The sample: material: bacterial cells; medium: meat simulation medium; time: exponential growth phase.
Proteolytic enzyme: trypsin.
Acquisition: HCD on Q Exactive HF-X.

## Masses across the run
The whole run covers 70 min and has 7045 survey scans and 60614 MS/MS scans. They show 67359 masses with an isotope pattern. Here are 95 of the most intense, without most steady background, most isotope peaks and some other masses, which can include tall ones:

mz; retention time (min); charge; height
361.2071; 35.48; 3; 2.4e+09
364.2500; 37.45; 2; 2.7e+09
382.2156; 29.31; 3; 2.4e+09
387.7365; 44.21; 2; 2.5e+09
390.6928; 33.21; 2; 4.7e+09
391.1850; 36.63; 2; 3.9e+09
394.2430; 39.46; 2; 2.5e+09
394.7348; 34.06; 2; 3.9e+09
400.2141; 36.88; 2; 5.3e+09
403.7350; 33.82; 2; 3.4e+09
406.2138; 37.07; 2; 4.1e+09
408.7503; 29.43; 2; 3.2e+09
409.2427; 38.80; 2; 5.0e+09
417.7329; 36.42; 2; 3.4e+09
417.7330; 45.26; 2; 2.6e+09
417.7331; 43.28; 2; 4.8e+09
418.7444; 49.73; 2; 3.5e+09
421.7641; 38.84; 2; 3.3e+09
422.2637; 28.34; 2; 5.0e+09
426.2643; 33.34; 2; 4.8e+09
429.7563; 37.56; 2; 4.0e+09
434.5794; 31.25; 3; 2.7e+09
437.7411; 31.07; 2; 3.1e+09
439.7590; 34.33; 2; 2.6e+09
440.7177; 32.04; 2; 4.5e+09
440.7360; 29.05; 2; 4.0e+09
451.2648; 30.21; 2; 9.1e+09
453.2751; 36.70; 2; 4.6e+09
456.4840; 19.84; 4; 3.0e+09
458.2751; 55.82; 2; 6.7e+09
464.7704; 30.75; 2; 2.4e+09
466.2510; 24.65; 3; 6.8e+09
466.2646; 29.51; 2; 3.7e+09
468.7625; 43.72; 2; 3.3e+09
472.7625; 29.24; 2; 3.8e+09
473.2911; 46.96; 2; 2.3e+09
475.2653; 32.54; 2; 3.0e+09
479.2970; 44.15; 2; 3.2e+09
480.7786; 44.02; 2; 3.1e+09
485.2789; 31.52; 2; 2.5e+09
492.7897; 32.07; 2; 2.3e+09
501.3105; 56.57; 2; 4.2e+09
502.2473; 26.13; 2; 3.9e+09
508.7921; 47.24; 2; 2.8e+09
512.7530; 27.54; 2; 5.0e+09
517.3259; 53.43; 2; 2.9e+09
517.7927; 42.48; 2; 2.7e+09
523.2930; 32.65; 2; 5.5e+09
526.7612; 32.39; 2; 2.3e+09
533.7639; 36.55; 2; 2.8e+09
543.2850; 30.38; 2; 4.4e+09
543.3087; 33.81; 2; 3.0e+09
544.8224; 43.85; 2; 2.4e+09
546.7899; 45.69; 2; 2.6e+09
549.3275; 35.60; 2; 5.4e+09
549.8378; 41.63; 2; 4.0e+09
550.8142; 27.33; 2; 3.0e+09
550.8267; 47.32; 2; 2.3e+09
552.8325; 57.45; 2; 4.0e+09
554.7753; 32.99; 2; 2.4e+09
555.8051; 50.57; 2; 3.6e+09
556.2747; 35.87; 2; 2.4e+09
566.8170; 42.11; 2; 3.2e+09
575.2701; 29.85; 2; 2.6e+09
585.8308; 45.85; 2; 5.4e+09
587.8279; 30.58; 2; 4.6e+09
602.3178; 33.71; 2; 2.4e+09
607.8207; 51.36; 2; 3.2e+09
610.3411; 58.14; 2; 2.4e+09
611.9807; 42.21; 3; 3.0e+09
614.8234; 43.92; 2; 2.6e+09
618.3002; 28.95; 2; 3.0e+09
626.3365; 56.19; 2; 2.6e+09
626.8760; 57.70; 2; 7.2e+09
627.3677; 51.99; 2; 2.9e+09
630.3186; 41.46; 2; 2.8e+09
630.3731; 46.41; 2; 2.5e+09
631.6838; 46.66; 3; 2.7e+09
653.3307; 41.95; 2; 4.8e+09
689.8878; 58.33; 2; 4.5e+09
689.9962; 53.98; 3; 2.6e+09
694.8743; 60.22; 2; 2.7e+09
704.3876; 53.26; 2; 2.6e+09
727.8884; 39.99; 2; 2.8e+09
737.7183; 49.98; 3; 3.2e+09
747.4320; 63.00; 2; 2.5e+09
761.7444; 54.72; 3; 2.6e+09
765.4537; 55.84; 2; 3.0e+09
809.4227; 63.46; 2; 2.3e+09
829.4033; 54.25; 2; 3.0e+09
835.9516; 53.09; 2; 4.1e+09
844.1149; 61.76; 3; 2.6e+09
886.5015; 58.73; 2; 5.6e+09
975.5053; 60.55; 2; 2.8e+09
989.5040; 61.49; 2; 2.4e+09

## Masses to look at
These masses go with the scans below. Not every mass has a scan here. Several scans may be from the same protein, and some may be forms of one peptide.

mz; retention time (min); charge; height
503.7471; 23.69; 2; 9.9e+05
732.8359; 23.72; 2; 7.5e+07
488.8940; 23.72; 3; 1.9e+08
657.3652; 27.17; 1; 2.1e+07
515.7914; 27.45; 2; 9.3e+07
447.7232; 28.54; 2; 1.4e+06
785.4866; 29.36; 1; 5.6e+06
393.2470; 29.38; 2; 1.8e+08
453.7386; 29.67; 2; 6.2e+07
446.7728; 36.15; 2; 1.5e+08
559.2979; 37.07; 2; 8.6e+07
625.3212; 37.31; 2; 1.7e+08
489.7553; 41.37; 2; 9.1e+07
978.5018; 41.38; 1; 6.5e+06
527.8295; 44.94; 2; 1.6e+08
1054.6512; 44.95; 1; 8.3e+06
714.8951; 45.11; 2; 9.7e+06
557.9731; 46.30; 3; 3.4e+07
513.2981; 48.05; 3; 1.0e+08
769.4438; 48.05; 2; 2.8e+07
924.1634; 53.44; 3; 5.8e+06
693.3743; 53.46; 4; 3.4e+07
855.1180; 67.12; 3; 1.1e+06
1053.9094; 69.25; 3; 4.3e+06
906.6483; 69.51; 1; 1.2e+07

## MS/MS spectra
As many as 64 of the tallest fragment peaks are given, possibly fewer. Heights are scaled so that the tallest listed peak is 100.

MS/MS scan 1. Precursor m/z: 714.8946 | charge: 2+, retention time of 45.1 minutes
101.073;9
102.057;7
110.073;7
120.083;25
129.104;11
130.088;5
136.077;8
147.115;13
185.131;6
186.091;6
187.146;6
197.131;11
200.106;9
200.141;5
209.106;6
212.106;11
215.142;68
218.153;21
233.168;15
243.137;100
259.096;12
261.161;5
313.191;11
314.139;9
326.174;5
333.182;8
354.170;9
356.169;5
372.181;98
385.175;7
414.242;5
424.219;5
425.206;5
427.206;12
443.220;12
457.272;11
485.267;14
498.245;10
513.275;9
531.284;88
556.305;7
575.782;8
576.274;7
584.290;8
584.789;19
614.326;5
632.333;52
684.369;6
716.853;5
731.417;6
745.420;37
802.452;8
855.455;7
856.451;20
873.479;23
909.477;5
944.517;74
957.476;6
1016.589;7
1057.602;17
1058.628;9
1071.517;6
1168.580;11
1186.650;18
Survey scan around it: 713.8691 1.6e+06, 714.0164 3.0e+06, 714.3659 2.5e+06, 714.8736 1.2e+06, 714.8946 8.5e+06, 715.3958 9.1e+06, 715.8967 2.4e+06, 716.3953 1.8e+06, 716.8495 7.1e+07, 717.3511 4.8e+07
Ions assigned: {"101.073": "Imm-Q", "102.057": "Imm-E", "129.104": "y1-H2O", "130.088": "y1-NH3", "147.115": "y1", "185.131": "internal-IA", "200.106": "internal-AQ", "200.141": "y2-H2O", "215.142": "a2", "218.153": "y2", "243.137": "b2", "259.096": "internal-EE", "313.191": "internal-IAQ", "314.139": "internal-PTD", "333.182": "y3", "354.170": "b3-H2O", "372.181": "b3", "385.175": "internal-PTDA", "414.242": "internal-AQLT", "443.220": "internal-EEIA", "457.272": "a4", "485.267": "b4", "513.275": "y5-H2O", "531.284": "y5", "556.305": "b5", "614.326": "y6-H2O", "632.333": "y6", "684.369": "b6", "745.420": "y7", "856.451": "y8-NH3", "873.479": "y8", "944.517": "y9", "1057.602": "y10", "1186.650": "y11"}
Possible sequences: {"LEEIAQLTPTDAK": "almost certain, 99%"}
Source protein: Ribonuclease Y (rny, A0A9Q3XTL3)

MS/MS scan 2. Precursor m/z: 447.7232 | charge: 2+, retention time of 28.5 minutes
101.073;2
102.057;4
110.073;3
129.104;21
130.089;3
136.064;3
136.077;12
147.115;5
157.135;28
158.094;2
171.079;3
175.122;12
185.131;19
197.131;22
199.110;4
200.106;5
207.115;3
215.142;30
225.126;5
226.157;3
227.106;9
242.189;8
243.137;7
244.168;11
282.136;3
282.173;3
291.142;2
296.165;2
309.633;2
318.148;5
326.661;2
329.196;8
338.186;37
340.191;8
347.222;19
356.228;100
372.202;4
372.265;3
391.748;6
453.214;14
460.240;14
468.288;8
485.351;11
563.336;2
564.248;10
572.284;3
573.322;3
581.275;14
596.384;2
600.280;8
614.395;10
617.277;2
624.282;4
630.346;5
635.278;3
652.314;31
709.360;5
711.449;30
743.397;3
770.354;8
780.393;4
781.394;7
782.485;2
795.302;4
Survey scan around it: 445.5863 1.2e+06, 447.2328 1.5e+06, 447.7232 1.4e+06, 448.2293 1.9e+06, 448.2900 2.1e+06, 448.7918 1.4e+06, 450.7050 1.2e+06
Ions assigned: {"101.073": "Imm-Q", "102.057": "a1", "136.077": "Imm-Y", "158.094": "y1-NH3", "175.122": "y1", "215.142": "a2", "225.126": "b2-H2O", "243.137": "b2", "282.136": "y4-H2O^2", "291.142": "y4^2", "296.165": "b3-H2O", "318.148": "y5-NH3^2", "326.661": "y5^2", "338.186": "y2", "453.214": "y3", "564.248": "y4-NH3", "581.275": "y4", "652.314": "y5"}
Possible sequences: {"ELAQDYR": "highly likely, 90%"}
Source protein: Ribonuclease Y (rny, A0A9Q3XTL3)
Likely interfering peptide: IAPELKPK/2 at m/z 448.29, with y1 147.115, b2 185.131, y2 244.168, y3 372.265, y4 485.351, y5 614.395, y6 711.449, y7 782.485

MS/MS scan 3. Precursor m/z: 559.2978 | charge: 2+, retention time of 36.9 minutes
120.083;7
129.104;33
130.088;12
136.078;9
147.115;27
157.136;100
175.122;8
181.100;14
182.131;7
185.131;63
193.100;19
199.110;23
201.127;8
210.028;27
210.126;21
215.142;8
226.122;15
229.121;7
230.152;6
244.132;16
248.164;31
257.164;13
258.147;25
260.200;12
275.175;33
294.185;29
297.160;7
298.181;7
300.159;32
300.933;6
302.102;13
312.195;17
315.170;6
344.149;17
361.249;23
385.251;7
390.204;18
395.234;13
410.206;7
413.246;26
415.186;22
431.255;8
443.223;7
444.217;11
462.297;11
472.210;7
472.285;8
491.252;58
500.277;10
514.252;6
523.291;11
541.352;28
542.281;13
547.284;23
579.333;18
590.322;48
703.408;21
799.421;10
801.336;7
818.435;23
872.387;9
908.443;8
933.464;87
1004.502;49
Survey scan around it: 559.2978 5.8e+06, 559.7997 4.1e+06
Ions assigned: {"129.104": "y1-H2O", "130.088": "y1-NH3", "147.115": "y1", "157.136": "a2", "185.131": "b2", "201.127": "internal-VT", "229.121": "internal-DL", "257.164": "y2-H2O", "258.147": "y2-NH3", "275.175": "y2", "300.159": "b3", "302.102": "internal-ADD", "344.149": "internal-DDL", "390.204": "y3", "415.186": "b4", "443.223": "internal-DDLV", "444.217": "internal-VTDQ", "491.252": "y4", "590.322": "y5", "703.408": "y6", "818.435": "y7", "933.464": "y8", "1004.502": "y9"}
Possible sequences: {"LADDLVTDQK": "almost certain, 99%"}
Source protein: Ribonuclease Y (rny, A0A9Q3XTL3)

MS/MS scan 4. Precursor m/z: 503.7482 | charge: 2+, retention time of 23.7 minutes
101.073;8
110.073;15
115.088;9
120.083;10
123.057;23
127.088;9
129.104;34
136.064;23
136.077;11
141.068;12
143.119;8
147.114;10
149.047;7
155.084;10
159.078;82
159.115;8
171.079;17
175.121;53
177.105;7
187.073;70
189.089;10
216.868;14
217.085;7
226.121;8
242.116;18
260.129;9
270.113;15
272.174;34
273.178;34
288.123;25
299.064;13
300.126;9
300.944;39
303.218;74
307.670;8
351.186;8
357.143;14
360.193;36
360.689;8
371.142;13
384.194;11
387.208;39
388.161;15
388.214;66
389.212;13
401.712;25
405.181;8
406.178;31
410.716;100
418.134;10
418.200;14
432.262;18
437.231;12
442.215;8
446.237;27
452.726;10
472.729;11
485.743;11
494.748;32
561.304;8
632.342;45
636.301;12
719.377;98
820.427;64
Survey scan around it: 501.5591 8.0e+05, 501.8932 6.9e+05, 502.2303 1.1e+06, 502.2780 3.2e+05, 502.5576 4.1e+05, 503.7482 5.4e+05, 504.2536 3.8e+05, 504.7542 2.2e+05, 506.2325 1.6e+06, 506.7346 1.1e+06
Ions assigned: {"159.078": "a2", "171.079": "internal-TS-H2O", "175.121": "y1", "187.073": "b2", "189.089": "internal-TS", "217.085": "internal-SE", "260.129": "a3", "270.113": "b3-H2O", "288.123": "b3", "303.218": "y2", "307.670": "y5-H2O^2", "351.186": "y6-H2O^2", "357.143": "b4-H2O", "360.193": "y6^2", "401.712": "y7-H2O^2", "410.716": "y7^2", "432.262": "y3", "437.231": "y8-H2O^2", "446.237": "y8^2", "494.748": "prec-H2O^2", "632.342": "y5", "719.377": "y6", "820.427": "y7"}
Possible sequences: {"DATSEAEKR": "almost certain, 98%"}
Source protein: Ribonuclease Y (rny, A0A9Q3XTL3)

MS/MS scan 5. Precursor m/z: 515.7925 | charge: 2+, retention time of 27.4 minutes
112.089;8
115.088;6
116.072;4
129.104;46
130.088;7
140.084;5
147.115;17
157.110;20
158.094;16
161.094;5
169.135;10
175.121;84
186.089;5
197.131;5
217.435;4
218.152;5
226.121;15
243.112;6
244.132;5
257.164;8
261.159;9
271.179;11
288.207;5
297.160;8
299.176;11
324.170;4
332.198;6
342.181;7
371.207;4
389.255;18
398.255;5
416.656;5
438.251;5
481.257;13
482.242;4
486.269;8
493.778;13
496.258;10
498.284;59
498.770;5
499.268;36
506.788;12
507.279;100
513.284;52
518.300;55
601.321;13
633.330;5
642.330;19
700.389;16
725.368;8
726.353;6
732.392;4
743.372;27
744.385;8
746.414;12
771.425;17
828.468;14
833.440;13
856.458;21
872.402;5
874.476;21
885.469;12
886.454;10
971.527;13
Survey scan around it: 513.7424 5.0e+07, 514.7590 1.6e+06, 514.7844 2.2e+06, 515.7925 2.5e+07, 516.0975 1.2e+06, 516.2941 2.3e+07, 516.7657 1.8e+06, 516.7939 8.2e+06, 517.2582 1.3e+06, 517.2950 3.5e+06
Ions assigned: {"112.089": "Imm-R-NH3", "157.110": "y1-H2O", "158.094": "y1-NH3", "175.121": "y1", "271.179": "y2-NH3", "288.207": "y2", "389.255": "y3", "398.255": "b3", "496.258": "b4-NH3", "506.788": "prec-H2O^2", "507.279": "prec-NH3^2", "513.284": "b4", "518.300": "y4", "633.330": "y5", "642.330": "b5", "725.368": "b6-H2O", "726.353": "b6-NH3", "743.372": "b6", "746.414": "y6", "828.468": "a7", "856.458": "b7", "874.476": "y7"}
Possible sequences: {"RQIDETIR": "almost certain, 99%"}
Source protein: Ribonuclease Y (rny, A0A9Q3XTL3)

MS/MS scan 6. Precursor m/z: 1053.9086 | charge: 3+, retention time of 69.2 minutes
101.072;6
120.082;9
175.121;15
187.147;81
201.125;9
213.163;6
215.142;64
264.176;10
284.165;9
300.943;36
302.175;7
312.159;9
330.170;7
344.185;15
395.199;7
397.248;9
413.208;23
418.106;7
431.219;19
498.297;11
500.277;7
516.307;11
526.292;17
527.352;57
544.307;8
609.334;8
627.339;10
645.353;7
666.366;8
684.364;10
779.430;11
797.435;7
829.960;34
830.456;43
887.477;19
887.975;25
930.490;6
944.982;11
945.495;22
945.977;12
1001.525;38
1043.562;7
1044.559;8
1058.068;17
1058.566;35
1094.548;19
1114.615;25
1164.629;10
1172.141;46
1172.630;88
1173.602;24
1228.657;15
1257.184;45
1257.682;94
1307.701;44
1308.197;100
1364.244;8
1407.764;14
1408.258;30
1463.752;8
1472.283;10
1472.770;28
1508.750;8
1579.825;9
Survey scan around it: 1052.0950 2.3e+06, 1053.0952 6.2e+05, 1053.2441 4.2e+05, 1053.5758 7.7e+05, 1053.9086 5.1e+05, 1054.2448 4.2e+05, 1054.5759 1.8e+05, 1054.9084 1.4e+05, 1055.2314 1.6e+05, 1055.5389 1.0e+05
Ions assigned: {"120.082": "Imm-F", "175.121": "y1", "187.147": "a2", "201.125": "internal-SL", "213.163": "internal-VL", "215.142": "b2", "264.176": "y4^2", "284.165": "internal-SLT-H2O", "302.175": "internal-SLT", "312.159": "internal-DPV", "330.170": "internal-LES", "344.185": "b3", "413.208": "b4-H2O", "431.219": "b4", "516.307": "a5", "526.292": "b5-H2O", "527.352": "y4", "544.307": "b5", "627.339": "b6-H2O", "645.353": "b6", "684.364": "b7-H2O", "779.430": "y14^2", "829.960": "y15^2", "830.456": "y15^2 isotope", "887.477": "y16^2", "887.975": "y16^2 isotope", "930.490": "b9", "944.982": "y17^2", "1001.525": "y18^2", "1043.562": "b10", "1044.559": "b10 isotope", "1058.068": "y19^2", "1058.566": "y19^2 isotope", "1114.615": "y20^2", "1172.141": "y21^2", "1228.657": "y22^2", "1257.184": "y23^2", "1257.682": "y23^2 isotope", "1307.701": "y24^2", "1308.197": "y24^2 isotope", "1364.244": "y25^2", "1407.764": "y26^2", "1408.258": "y26^2 isotope", "1463.752": "y27-NH3^2", "1472.283": "y27^2"}
Possible sequences: {"TLESLTGIDLIIDDTPESVVLSGFDPVRR picked at isotope +2": "almost certain, 99%"}
Source protein: Ribonuclease Y (rny, A0A9Q3XTL3)

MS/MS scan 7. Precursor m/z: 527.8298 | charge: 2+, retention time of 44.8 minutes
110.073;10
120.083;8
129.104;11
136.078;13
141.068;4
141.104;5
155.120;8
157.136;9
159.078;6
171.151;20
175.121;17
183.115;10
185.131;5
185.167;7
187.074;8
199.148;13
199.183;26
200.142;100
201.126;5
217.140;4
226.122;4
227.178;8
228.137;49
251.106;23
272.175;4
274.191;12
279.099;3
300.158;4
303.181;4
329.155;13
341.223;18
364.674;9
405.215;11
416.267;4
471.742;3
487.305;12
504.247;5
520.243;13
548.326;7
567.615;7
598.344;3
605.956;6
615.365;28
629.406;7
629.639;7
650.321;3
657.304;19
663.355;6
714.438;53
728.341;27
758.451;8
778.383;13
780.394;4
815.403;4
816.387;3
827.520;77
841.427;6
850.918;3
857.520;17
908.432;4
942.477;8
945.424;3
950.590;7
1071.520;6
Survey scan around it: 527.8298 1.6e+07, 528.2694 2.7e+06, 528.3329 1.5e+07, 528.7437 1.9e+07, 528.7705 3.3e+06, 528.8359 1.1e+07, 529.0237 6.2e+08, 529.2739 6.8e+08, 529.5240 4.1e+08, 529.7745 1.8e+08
Ions assigned: {"157.136": "internal-AI-CO", "175.121": "y1", "185.131": "internal-AI", "199.183": "internal-II-CO", "200.142": "a2", "227.178": "internal-II", "228.137": "b2", "303.181": "y2", "341.223": "b3", "416.267": "y3", "487.305": "y4", "598.344": "y5-NH3", "615.365": "y5", "714.438": "y6", "827.520": "y7"}
Possible sequences: {"NIIVQAIQR": "almost certain, 99%"}
Source protein: Ribonuclease Y (rny, A0A9Q3XTL3)

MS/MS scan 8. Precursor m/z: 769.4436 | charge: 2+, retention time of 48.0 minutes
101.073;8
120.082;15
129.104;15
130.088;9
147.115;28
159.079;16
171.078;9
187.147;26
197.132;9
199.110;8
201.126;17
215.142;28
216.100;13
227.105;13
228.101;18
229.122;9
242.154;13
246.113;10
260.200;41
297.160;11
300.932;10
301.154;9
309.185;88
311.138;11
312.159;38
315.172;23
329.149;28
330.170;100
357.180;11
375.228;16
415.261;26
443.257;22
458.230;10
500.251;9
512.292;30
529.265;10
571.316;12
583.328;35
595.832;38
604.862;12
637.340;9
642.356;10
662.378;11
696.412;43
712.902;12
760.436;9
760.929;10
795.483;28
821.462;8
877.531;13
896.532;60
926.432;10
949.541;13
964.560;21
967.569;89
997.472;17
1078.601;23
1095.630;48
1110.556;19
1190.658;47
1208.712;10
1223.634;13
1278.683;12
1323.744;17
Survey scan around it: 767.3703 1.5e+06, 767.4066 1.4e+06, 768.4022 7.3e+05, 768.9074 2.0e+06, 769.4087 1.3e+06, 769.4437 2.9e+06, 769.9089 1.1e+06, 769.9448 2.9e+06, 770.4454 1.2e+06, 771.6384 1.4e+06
Ions assigned: {"101.073": "Imm-Q", "129.104": "y1-H2O", "130.088": "y1-NH3", "147.115": "y1", "187.147": "a2", "197.132": "b2-H2O", "201.126": "internal-TV", "215.142": "b2", "229.122": "internal-DL", "242.154": "internal-LQ", "260.200": "y2", "301.154": "internal-QAT", "312.159": "b3-H2O", "330.170": "b3", "357.180": "internal-DLQ", "375.228": "y3", "415.261": "a4", "443.257": "b4", "458.230": "internal-TDLQ", "512.292": "y4", "571.316": "b5", "583.328": "y5", "604.862": "y11^2", "642.356": "b6", "662.378": "y12^2", "696.412": "y6", "712.902": "y13^2", "760.436": "prec-H2O^2", "760.929": "prec-NH3^2", "795.483": "y7", "896.532": "y8", "967.569": "y9", "1078.601": "y10-NH3", "1095.630": "y10", "1208.712": "y11", "1278.683": "b12", "1323.744": "y12"}
Possible sequences: {"LTDLQATVLAHDIK": "almost certain, 99%"}
Source protein: Ribonuclease Y (rny, A0A9Q3XTL3)

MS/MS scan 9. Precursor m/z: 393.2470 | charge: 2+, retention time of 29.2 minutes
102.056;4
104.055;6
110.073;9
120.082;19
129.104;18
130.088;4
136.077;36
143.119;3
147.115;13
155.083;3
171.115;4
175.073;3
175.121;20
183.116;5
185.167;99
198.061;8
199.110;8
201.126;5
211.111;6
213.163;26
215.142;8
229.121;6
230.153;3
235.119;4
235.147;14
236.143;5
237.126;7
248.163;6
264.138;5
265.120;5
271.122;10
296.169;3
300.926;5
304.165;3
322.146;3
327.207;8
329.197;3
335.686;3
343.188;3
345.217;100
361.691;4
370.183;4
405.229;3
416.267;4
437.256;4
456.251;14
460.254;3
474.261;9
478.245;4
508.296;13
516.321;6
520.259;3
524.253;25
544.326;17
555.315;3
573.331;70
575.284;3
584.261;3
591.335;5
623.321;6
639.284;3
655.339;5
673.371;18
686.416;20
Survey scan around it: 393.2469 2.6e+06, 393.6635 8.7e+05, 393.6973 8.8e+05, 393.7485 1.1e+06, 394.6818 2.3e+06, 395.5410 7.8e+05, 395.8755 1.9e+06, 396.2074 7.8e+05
Ions assigned: {"102.056": "Imm-E", "129.104": "y1-H2O", "130.088": "y1-NH3", "147.115": "y1", "171.115": "internal-PT-CO", "185.167": "a2", "199.110": "internal-PT", "213.163": "b2", "229.121": "y4-NH3^2", "230.153": "y2-H2O", "248.163": "y2", "327.207": "y3-H2O", "345.217": "y3", "456.251": "y4-H2O", "474.261": "y4", "555.315": "y5-H2O", "573.331": "y5", "686.416": "y6"}
Possible sequences: {"VIVEPTK": "almost certain, 99%"}
Source protein: Ribonuclease Y (rny, A0A9Q3XTL3)

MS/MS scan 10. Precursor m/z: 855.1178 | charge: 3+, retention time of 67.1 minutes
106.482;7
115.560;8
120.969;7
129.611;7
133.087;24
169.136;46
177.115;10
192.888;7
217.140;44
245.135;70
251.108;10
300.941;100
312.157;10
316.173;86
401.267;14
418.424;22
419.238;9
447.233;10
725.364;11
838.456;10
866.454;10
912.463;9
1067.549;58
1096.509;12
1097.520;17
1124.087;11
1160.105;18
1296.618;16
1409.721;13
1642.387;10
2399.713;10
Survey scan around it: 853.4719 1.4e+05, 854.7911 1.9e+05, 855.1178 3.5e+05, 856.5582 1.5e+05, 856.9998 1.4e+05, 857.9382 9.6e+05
Ions assigned: nothing assigned
Possible sequences: unidentified

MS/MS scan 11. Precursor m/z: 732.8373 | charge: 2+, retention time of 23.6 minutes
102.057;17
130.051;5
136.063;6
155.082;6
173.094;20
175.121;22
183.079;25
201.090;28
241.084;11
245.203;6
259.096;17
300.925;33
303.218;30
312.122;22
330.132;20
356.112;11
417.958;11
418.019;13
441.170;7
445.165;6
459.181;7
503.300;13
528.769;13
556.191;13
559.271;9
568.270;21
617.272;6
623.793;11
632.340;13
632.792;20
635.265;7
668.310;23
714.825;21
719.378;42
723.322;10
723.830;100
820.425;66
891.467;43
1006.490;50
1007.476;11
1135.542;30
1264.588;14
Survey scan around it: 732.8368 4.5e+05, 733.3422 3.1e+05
Relative to scan 4, the neutral mass is about 458.18 Da heavier. The two peak together, so the shorter may have broken off the longer in the ion source. Shared peaks include that scan's y1, y2, y5, y6 and y7.
Ions assigned: {"102.057": "a1", "173.094": "a2", "175.121": "y1", "183.079": "b2-H2O", "201.090": "b2", "241.084": "internal-EE-H2O", "259.096": "internal-EE", "303.218": "y2", "312.122": "b3-H2O", "330.132": "b3", "441.170": "b4-H2O", "445.165": "internal-AEED", "459.181": "b4", "503.300": "y4", "556.191": "b5-H2O", "559.271": "y10-H2O^2", "568.270": "y10^2", "623.793": "y11-H2O^2", "632.340": "y5", "632.792": "y11^2", "668.310": "y12^2", "719.378": "y6", "723.830": "prec-H2O^2", "820.425": "y7", "891.467": "y8", "1006.490": "y9", "1135.542": "y10", "1264.588": "y11"}
Possible sequences: {"EAEEDATSEAEKR": "almost certain, 99%"}
Source protein: Ribonuclease Y (rny, A0A9Q3XTL3)

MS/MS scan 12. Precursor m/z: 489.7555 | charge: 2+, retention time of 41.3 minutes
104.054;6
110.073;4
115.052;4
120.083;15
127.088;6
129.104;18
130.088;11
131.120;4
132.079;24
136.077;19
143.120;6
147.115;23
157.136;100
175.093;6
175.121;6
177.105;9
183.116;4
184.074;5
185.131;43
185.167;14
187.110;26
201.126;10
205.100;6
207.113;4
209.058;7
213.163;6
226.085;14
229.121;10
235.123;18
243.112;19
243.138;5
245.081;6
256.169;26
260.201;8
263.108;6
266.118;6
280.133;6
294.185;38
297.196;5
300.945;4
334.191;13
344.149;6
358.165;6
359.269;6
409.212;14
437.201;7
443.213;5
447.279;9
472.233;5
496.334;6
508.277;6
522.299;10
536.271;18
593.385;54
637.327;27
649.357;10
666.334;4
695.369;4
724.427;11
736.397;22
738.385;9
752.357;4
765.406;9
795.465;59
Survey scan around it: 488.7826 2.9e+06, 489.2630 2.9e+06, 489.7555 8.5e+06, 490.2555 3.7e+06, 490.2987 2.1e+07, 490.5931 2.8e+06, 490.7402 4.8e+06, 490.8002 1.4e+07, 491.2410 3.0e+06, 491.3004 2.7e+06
Ions assigned: {"120.083": "Imm-F", "129.104": "y1-H2O", "130.088": "y1-NH3", "147.115": "y1", "226.085": "b2-NH3", "243.112": "b2", "294.185": "y2", "344.149": "internal-DID", "409.212": "y3", "522.299": "y4", "637.327": "y5", "736.397": "y6"}
Possible sequences: {"NQVDIDFK": "almost certain, 99%"}
Source protein: Ribonuclease Y (rny, A0A9Q3XTL3)

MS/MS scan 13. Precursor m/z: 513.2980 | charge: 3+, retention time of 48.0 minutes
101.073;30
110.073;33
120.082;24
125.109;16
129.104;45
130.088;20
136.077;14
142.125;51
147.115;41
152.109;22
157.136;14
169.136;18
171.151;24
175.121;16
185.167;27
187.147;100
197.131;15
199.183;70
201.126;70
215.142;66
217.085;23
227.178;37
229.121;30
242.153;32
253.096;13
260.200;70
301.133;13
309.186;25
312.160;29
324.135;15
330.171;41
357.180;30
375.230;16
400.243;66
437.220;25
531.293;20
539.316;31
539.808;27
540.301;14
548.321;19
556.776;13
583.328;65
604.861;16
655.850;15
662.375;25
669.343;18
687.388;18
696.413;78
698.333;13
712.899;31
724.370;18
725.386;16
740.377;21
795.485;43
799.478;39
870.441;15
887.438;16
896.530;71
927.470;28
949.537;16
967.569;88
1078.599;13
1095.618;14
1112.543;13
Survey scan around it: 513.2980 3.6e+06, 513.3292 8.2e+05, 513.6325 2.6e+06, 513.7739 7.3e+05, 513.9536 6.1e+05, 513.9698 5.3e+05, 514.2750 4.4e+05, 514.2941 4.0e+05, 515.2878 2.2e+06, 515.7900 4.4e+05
Same neutral mass as scan 8, in a different charge state and at about the same time. The peaks in common include that scan's y5, y6, y7, y8, y9, y11^2, y12^2 and y13^2.
Ions assigned: {"101.073": "Imm-Q", "110.073": "Imm-H", "129.104": "y1-H2O", "130.088": "y1-NH3", "147.115": "y1", "187.147": "a2", "197.131": "b2-H2O", "201.126": "internal-TV", "215.142": "b2", "217.085": "internal-TD", "229.121": "internal-DL", "242.153": "internal-LQ", "253.096": "internal-HD", "260.200": "y2", "312.160": "b3-H2O", "324.135": "internal-AHD", "330.171": "b3", "357.180": "internal-DLQ", "375.230": "y3", "437.220": "internal-LAHD", "539.316": "y10-H2O^2", "539.808": "y10-NH3^2", "548.321": "y10^2", "583.328": "y5", "604.861": "y11^2", "662.375": "y12^2", "687.388": "b13-H2O^2", "696.413": "y6", "712.899": "y13^2", "725.386": "b7-H2O", "795.485": "y7", "896.530": "y8", "967.569": "y9", "1078.599": "y10-NH3"}
Possible sequences: {"LTDLQATVLAHDIK": "almost certain, 99%"}
Source protein: Ribonuclease Y (rny, A0A9Q3XTL3)

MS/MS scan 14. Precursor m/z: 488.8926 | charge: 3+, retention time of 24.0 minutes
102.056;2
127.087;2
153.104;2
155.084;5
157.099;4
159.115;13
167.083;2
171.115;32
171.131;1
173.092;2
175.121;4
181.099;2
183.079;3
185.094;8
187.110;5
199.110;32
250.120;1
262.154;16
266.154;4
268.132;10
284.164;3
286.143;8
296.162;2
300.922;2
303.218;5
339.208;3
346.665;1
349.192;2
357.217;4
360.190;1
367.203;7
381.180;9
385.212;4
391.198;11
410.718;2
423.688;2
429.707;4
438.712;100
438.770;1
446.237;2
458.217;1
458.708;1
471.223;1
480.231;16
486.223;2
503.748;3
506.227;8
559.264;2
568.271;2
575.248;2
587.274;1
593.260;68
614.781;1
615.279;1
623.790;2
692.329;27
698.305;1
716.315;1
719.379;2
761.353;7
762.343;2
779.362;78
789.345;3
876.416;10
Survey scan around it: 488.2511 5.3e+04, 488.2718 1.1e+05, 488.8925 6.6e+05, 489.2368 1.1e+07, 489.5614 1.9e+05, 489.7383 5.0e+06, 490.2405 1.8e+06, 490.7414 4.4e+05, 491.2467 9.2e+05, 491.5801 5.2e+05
The same neutral mass as scan 11, at another charge and at about the same time. Recurring here: that scan's y1, y2, y6 and y10^2.
Ions assigned: {"102.056": "a1", "173.092": "a2", "175.121": "y1", "183.079": "b2-H2O", "303.218": "y2", "360.190": "y6^2", "410.718": "y7^2", "446.237": "y8^2", "503.748": "y9^2", "559.264": "y10-H2O^2", "568.271": "y10^2", "623.790": "y11-H2O^2", "719.379": "y6"}
Possible sequences: {"EAEEDATSEAEKR": "highly likely, 90%"}
Source protein: Ribonuclease Y (rny, A0A9Q3XTL3)
Likely interfering peptide: TPSVSDESR/2 at m/z 489.24, with b2 199.110, y2 262.154, b3 286.143, b4 385.212, y3 391.198, y4 506.227, b6 587.274, y5 593.260, y6 692.329, b7 716.315, y7 779.362, y8 876.416

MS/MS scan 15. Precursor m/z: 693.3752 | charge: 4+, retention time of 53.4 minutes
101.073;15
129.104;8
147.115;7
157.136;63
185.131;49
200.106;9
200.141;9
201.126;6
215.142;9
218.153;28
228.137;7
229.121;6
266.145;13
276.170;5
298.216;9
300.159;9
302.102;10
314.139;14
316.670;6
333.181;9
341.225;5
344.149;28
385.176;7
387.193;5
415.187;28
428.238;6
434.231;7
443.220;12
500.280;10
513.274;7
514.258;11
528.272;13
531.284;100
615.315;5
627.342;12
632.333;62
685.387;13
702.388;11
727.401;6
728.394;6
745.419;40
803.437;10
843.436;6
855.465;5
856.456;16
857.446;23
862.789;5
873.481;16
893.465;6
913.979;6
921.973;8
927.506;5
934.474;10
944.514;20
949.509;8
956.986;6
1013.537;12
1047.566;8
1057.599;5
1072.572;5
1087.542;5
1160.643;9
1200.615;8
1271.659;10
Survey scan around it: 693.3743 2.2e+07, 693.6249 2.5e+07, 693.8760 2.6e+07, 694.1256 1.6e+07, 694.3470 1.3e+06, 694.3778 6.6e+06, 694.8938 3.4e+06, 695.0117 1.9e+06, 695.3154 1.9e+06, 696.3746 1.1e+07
Compared with scan 1, the neutral mass is about 1341.70 Da heavier. The peaks in common include scan 1's y2, y3, y5, y6, y7, y8, y9 and y10.
Ions assigned: {"101.073": "Imm-Q", "129.104": "y1-H2O", "147.115": "y1", "157.136": "a2", "185.131": "b2", "200.106": "internal-AQ", "200.141": "y2-H2O", "201.126": "y2-NH3", "215.142": "internal-LT", "218.153": "y2", "229.121": "internal-DL", "266.145": "y5^2", "300.159": "b3", "302.102": "internal-ADD", "314.139": "internal-PTD", "316.670": "y6^2", "333.181": "y3", "344.149": "internal-DDL", "385.176": "internal-PTDA", "387.193": "a4", "415.187": "b4", "428.238": "y8-H2O^2", "434.231": "y4", "443.220": "internal-DDLV", "500.280": "a5", "513.274": "y5-H2O", "514.258": "y5-NH3", "528.272": "b5", "531.284": "y5", "627.342": "b6", "632.333": "y6", "727.401": "y7-H2O", "728.394": "b7", "745.419": "y7", "855.465": "y8-H2O", "856.456": "y8-NH3", "857.446": "b15^2", "862.789": "y23^3", "873.481": "y8", "913.979": "b16^2", "944.514": "y9", "949.509": "b17^2", "1013.537": "b18^2", "1057.599": "y10", "1072.572": "y19^2"}
Possible sequences: {"LADDLVTDQKDKLEEIAQLTPTDAK": "almost certain, 99%"}
Source protein: Ribonuclease Y (rny, A0A9Q3XTL3)

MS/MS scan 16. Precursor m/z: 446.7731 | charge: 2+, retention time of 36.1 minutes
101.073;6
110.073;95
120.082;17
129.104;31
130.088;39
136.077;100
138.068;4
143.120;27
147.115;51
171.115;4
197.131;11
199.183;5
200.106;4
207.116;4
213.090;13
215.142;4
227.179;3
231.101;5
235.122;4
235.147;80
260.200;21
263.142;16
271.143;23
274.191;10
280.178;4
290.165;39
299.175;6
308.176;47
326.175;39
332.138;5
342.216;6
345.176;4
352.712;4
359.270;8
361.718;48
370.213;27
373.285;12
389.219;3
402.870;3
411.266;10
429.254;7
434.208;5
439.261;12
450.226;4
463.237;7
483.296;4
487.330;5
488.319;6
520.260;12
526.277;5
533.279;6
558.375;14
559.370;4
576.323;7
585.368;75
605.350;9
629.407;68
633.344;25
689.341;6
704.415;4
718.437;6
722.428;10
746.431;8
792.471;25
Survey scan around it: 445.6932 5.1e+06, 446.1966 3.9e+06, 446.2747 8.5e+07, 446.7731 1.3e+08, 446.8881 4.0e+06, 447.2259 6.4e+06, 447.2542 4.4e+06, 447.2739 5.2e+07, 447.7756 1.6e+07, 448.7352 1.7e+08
Ions assigned: {"110.073": "Imm-H", "129.104": "y1-H2O", "130.088": "y1-NH3", "143.120": "a2", "147.115": "y1", "171.115": "b2", "199.183": "internal-LI-CO", "213.090": "internal-PD", "227.179": "internal-LI", "235.122": "internal-HP", "260.200": "y2", "280.178": "a3", "290.165": "b3-H2O", "308.176": "b3", "326.175": "internal-PDL", "352.712": "y6-H2O^2", "361.718": "y6^2", "373.285": "y3", "439.261": "internal-PDLI", "463.237": "internal-LHPD", "488.319": "y4", "520.260": "b5", "585.368": "y5", "605.350": "a6", "633.344": "b6", "704.415": "y6-H2O", "718.437": "a7", "722.428": "y6", "746.431": "b7"}
Possible sequences: {"GLHPDLIK": "almost certain, 99%"}
Source protein: Ribonuclease Y (rny, A0A9Q3XTL3)

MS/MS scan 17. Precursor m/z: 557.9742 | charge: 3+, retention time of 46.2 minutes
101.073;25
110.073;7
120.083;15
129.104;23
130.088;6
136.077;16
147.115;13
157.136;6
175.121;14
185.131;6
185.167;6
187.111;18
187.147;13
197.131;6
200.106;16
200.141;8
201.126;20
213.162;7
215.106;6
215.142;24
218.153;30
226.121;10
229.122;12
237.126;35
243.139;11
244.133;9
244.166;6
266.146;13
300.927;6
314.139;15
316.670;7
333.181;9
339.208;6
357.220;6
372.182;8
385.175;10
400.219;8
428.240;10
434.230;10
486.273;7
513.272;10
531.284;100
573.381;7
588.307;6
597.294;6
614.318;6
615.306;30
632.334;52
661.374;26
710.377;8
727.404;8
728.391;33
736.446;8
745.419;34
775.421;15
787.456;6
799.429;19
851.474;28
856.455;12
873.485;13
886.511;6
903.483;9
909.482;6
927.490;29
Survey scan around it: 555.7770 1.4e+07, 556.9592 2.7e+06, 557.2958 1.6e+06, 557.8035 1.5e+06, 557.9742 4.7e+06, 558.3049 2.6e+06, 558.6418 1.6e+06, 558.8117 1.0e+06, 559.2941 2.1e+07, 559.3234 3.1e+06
Against scan 1, this peptide measures about 243.13 Da heavier. Shared peaks include that scan's y1, y2, y3, y5, y6, y7 and y8. Moved by the same mass: scan 1's b3 to 615.306 (b5 here), b4 to 728.391 (b6 here), b5 to 799.429 (b7 here), b6 to 927.490 (b8 here).
Ions assigned: {"101.073": "Imm-Q", "129.104": "y1-H2O", "130.088": "y1-NH3", "147.115": "y1", "157.136": "internal-IA-CO", "185.131": "internal-IA", "187.147": "internal-LT-CO", "197.131": "internal-LT-H2O", "200.106": "internal-AQ", "200.141": "y2-H2O", "201.126": "y2-NH3", "215.142": "internal-LT", "218.153": "y2", "226.121": "b2-H2O", "243.139": "internal-LE", "244.133": "b2", "266.146": "y5^2", "314.139": "internal-PTD", "316.670": "y6^2", "333.181": "y3", "339.208": "b3-H2O", "357.220": "b3", "372.182": "internal-LEE", "385.175": "internal-PTDA", "400.219": "b7^2", "428.240": "y8-H2O^2", "434.230": "y4", "513.272": "y5-H2O", "531.284": "y5", "597.294": "b5-H2O", "614.318": "y6-H2O", "615.306": "b5", "632.334": "y6", "710.377": "b6-H2O", "727.404": "y7-H2O", "728.391": "b6", "745.419": "y7", "799.429": "b7", "856.455": "y8-NH3", "873.485": "y8", "909.482": "b8-H2O", "927.490": "b8"}
Possible sequences: {"DKLEEIAQLTPTDAK": "almost certain, 99%"}
Source protein: Ribonuclease Y (rny, A0A9Q3XTL3)

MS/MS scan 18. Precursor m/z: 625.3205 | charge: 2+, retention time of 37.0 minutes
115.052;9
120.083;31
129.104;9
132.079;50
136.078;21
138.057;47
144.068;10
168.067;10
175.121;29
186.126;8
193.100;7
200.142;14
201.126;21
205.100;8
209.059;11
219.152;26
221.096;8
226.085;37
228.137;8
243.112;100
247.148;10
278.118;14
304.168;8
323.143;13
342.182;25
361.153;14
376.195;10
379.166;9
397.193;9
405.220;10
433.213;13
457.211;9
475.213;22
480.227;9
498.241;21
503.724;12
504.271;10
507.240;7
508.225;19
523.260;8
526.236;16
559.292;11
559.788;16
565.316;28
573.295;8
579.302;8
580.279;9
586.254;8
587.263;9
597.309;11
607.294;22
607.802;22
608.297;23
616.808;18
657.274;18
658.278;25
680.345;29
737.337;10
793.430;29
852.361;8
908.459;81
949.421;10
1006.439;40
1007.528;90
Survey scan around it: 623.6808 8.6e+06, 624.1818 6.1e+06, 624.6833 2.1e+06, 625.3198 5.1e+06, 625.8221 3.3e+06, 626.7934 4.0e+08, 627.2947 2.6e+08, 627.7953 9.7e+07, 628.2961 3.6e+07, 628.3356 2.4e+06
Relative to scan 12, the neutral mass is about 271.13 Da heavier. Shared peaks include scan 12's b2. Moved by the same mass: that scan's y2 to 565.316 (y4 here), y3 to 680.345 (y5 here), y4 to 793.430 (y6 here), y5 to 908.459 (y7 here), y6 to 1007.528 (y8 here).
Ions assigned: {"120.083": "Imm-F", "175.121": "y1", "200.142": "internal-QV-CO", "226.085": "b2-NH3", "228.137": "internal-QV", "243.112": "b2", "342.182": "b3", "457.211": "b4", "504.271": "y8^2", "559.292": "y9-H2O^2", "559.788": "y9-NH3^2", "565.316": "y4", "616.808": "prec-NH3^2", "680.345": "y5", "793.430": "y6", "908.459": "y7", "1007.528": "y8"}
Possible sequences: {"NQVDIDFKDR": "almost certain, 99%"}
Source protein: Ribonuclease Y (rny, A0A9Q3XTL3)

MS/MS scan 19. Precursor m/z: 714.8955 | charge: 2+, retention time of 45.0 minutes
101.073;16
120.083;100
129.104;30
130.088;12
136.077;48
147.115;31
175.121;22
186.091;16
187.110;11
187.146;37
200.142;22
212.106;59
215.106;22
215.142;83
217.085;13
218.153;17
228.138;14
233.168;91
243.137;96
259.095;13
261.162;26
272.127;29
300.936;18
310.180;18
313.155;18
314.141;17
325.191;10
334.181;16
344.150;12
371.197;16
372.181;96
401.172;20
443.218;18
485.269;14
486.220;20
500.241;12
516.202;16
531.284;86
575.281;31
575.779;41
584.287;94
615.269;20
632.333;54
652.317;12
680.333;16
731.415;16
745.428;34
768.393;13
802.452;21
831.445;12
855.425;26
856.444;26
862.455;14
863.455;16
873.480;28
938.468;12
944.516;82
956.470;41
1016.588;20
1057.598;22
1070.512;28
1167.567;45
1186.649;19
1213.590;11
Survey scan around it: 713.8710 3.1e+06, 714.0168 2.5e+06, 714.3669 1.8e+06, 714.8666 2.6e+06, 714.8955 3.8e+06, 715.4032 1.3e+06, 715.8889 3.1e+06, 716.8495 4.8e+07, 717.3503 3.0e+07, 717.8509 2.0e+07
The same precursor as scan 1 and at about the same time. Recurring here: that scan's y1, y2, y5, y6, y8, y9, y10 and y11.
Ions assigned: {"101.073": "Imm-Q", "129.104": "y1-H2O", "130.088": "y1-NH3", "147.115": "y1", "200.142": "y2-H2O", "215.142": "a2", "218.153": "y2", "243.137": "b2", "314.141": "internal-PTD", "372.181": "b3", "443.218": "internal-EEIA", "485.269": "b4", "531.284": "y5", "632.333": "y6", "856.444": "y8-NH3", "873.480": "y8", "944.516": "y9", "1057.598": "y10", "1186.649": "y11"}
Possible sequences: {"LEEIAQLTPTDAK": "almost certain, 99%"}
Source protein: Ribonuclease Y (rny, A0A9Q3XTL3)
Likely interfering peptide: FLPNTSTEDIYK/2 at m/z 714.37, with b2 261.162, y2 310.180, y6 768.393, y7 855.425, y8 956.470, y9 1070.512, y10 1167.567

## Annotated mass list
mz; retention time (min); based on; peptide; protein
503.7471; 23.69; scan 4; DATSEAEKR; rny
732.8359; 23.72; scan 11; EAEEDATSEAEKR; rny
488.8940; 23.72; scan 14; EAEEDATSEAEKR; rny
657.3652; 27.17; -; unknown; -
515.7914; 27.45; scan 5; RQIDETIR; rny
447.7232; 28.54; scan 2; ELAQDYR; rny
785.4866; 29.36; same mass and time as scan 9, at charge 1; VIVEPTK; rny
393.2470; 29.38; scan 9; VIVEPTK; rny
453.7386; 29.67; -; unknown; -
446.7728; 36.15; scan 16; GLHPDLIK; rny
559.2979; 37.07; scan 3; LADDLVTDQK; rny
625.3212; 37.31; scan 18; NQVDIDFKDR; rny
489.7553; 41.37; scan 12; NQVDIDFK; rny
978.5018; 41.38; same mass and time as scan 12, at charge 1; NQVDIDFK; rny
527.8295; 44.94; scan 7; NIIVQAIQR; rny
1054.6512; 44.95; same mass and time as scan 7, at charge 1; NIIVQAIQR; rny
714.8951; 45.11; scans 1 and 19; LEEIAQLTPTDAK; rny
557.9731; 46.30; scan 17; DKLEEIAQLTPTDAK; rny
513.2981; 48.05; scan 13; LTDLQATVLAHDIK; rny
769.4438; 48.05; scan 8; LTDLQATVLAHDIK; rny
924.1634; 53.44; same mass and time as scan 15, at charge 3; LADDLVTDQKDKLEEIAQLTPTDAK; rny
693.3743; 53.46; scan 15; LADDLVTDQKDKLEEIAQLTPTDAK; rny
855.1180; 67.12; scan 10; unknown; -
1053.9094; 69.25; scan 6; TLESLTGIDLIIDDTPESVVLSGFDPVRR picked at isotope +2; rny
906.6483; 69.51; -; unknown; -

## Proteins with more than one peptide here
- Scans 1, 2, 3, 4, 5, 6, 7, 8, 9, 11, 12, 13, 14, 15, 16, 17, 18 and 19: 15 peptides of Ribonuclease Y (rny, A0A9Q3XTL3). These scans cover residues 62-78, 130-154, 175-187, 190-198, 233-261, 291-298, 312-319 and 470-490 of its 518 residues.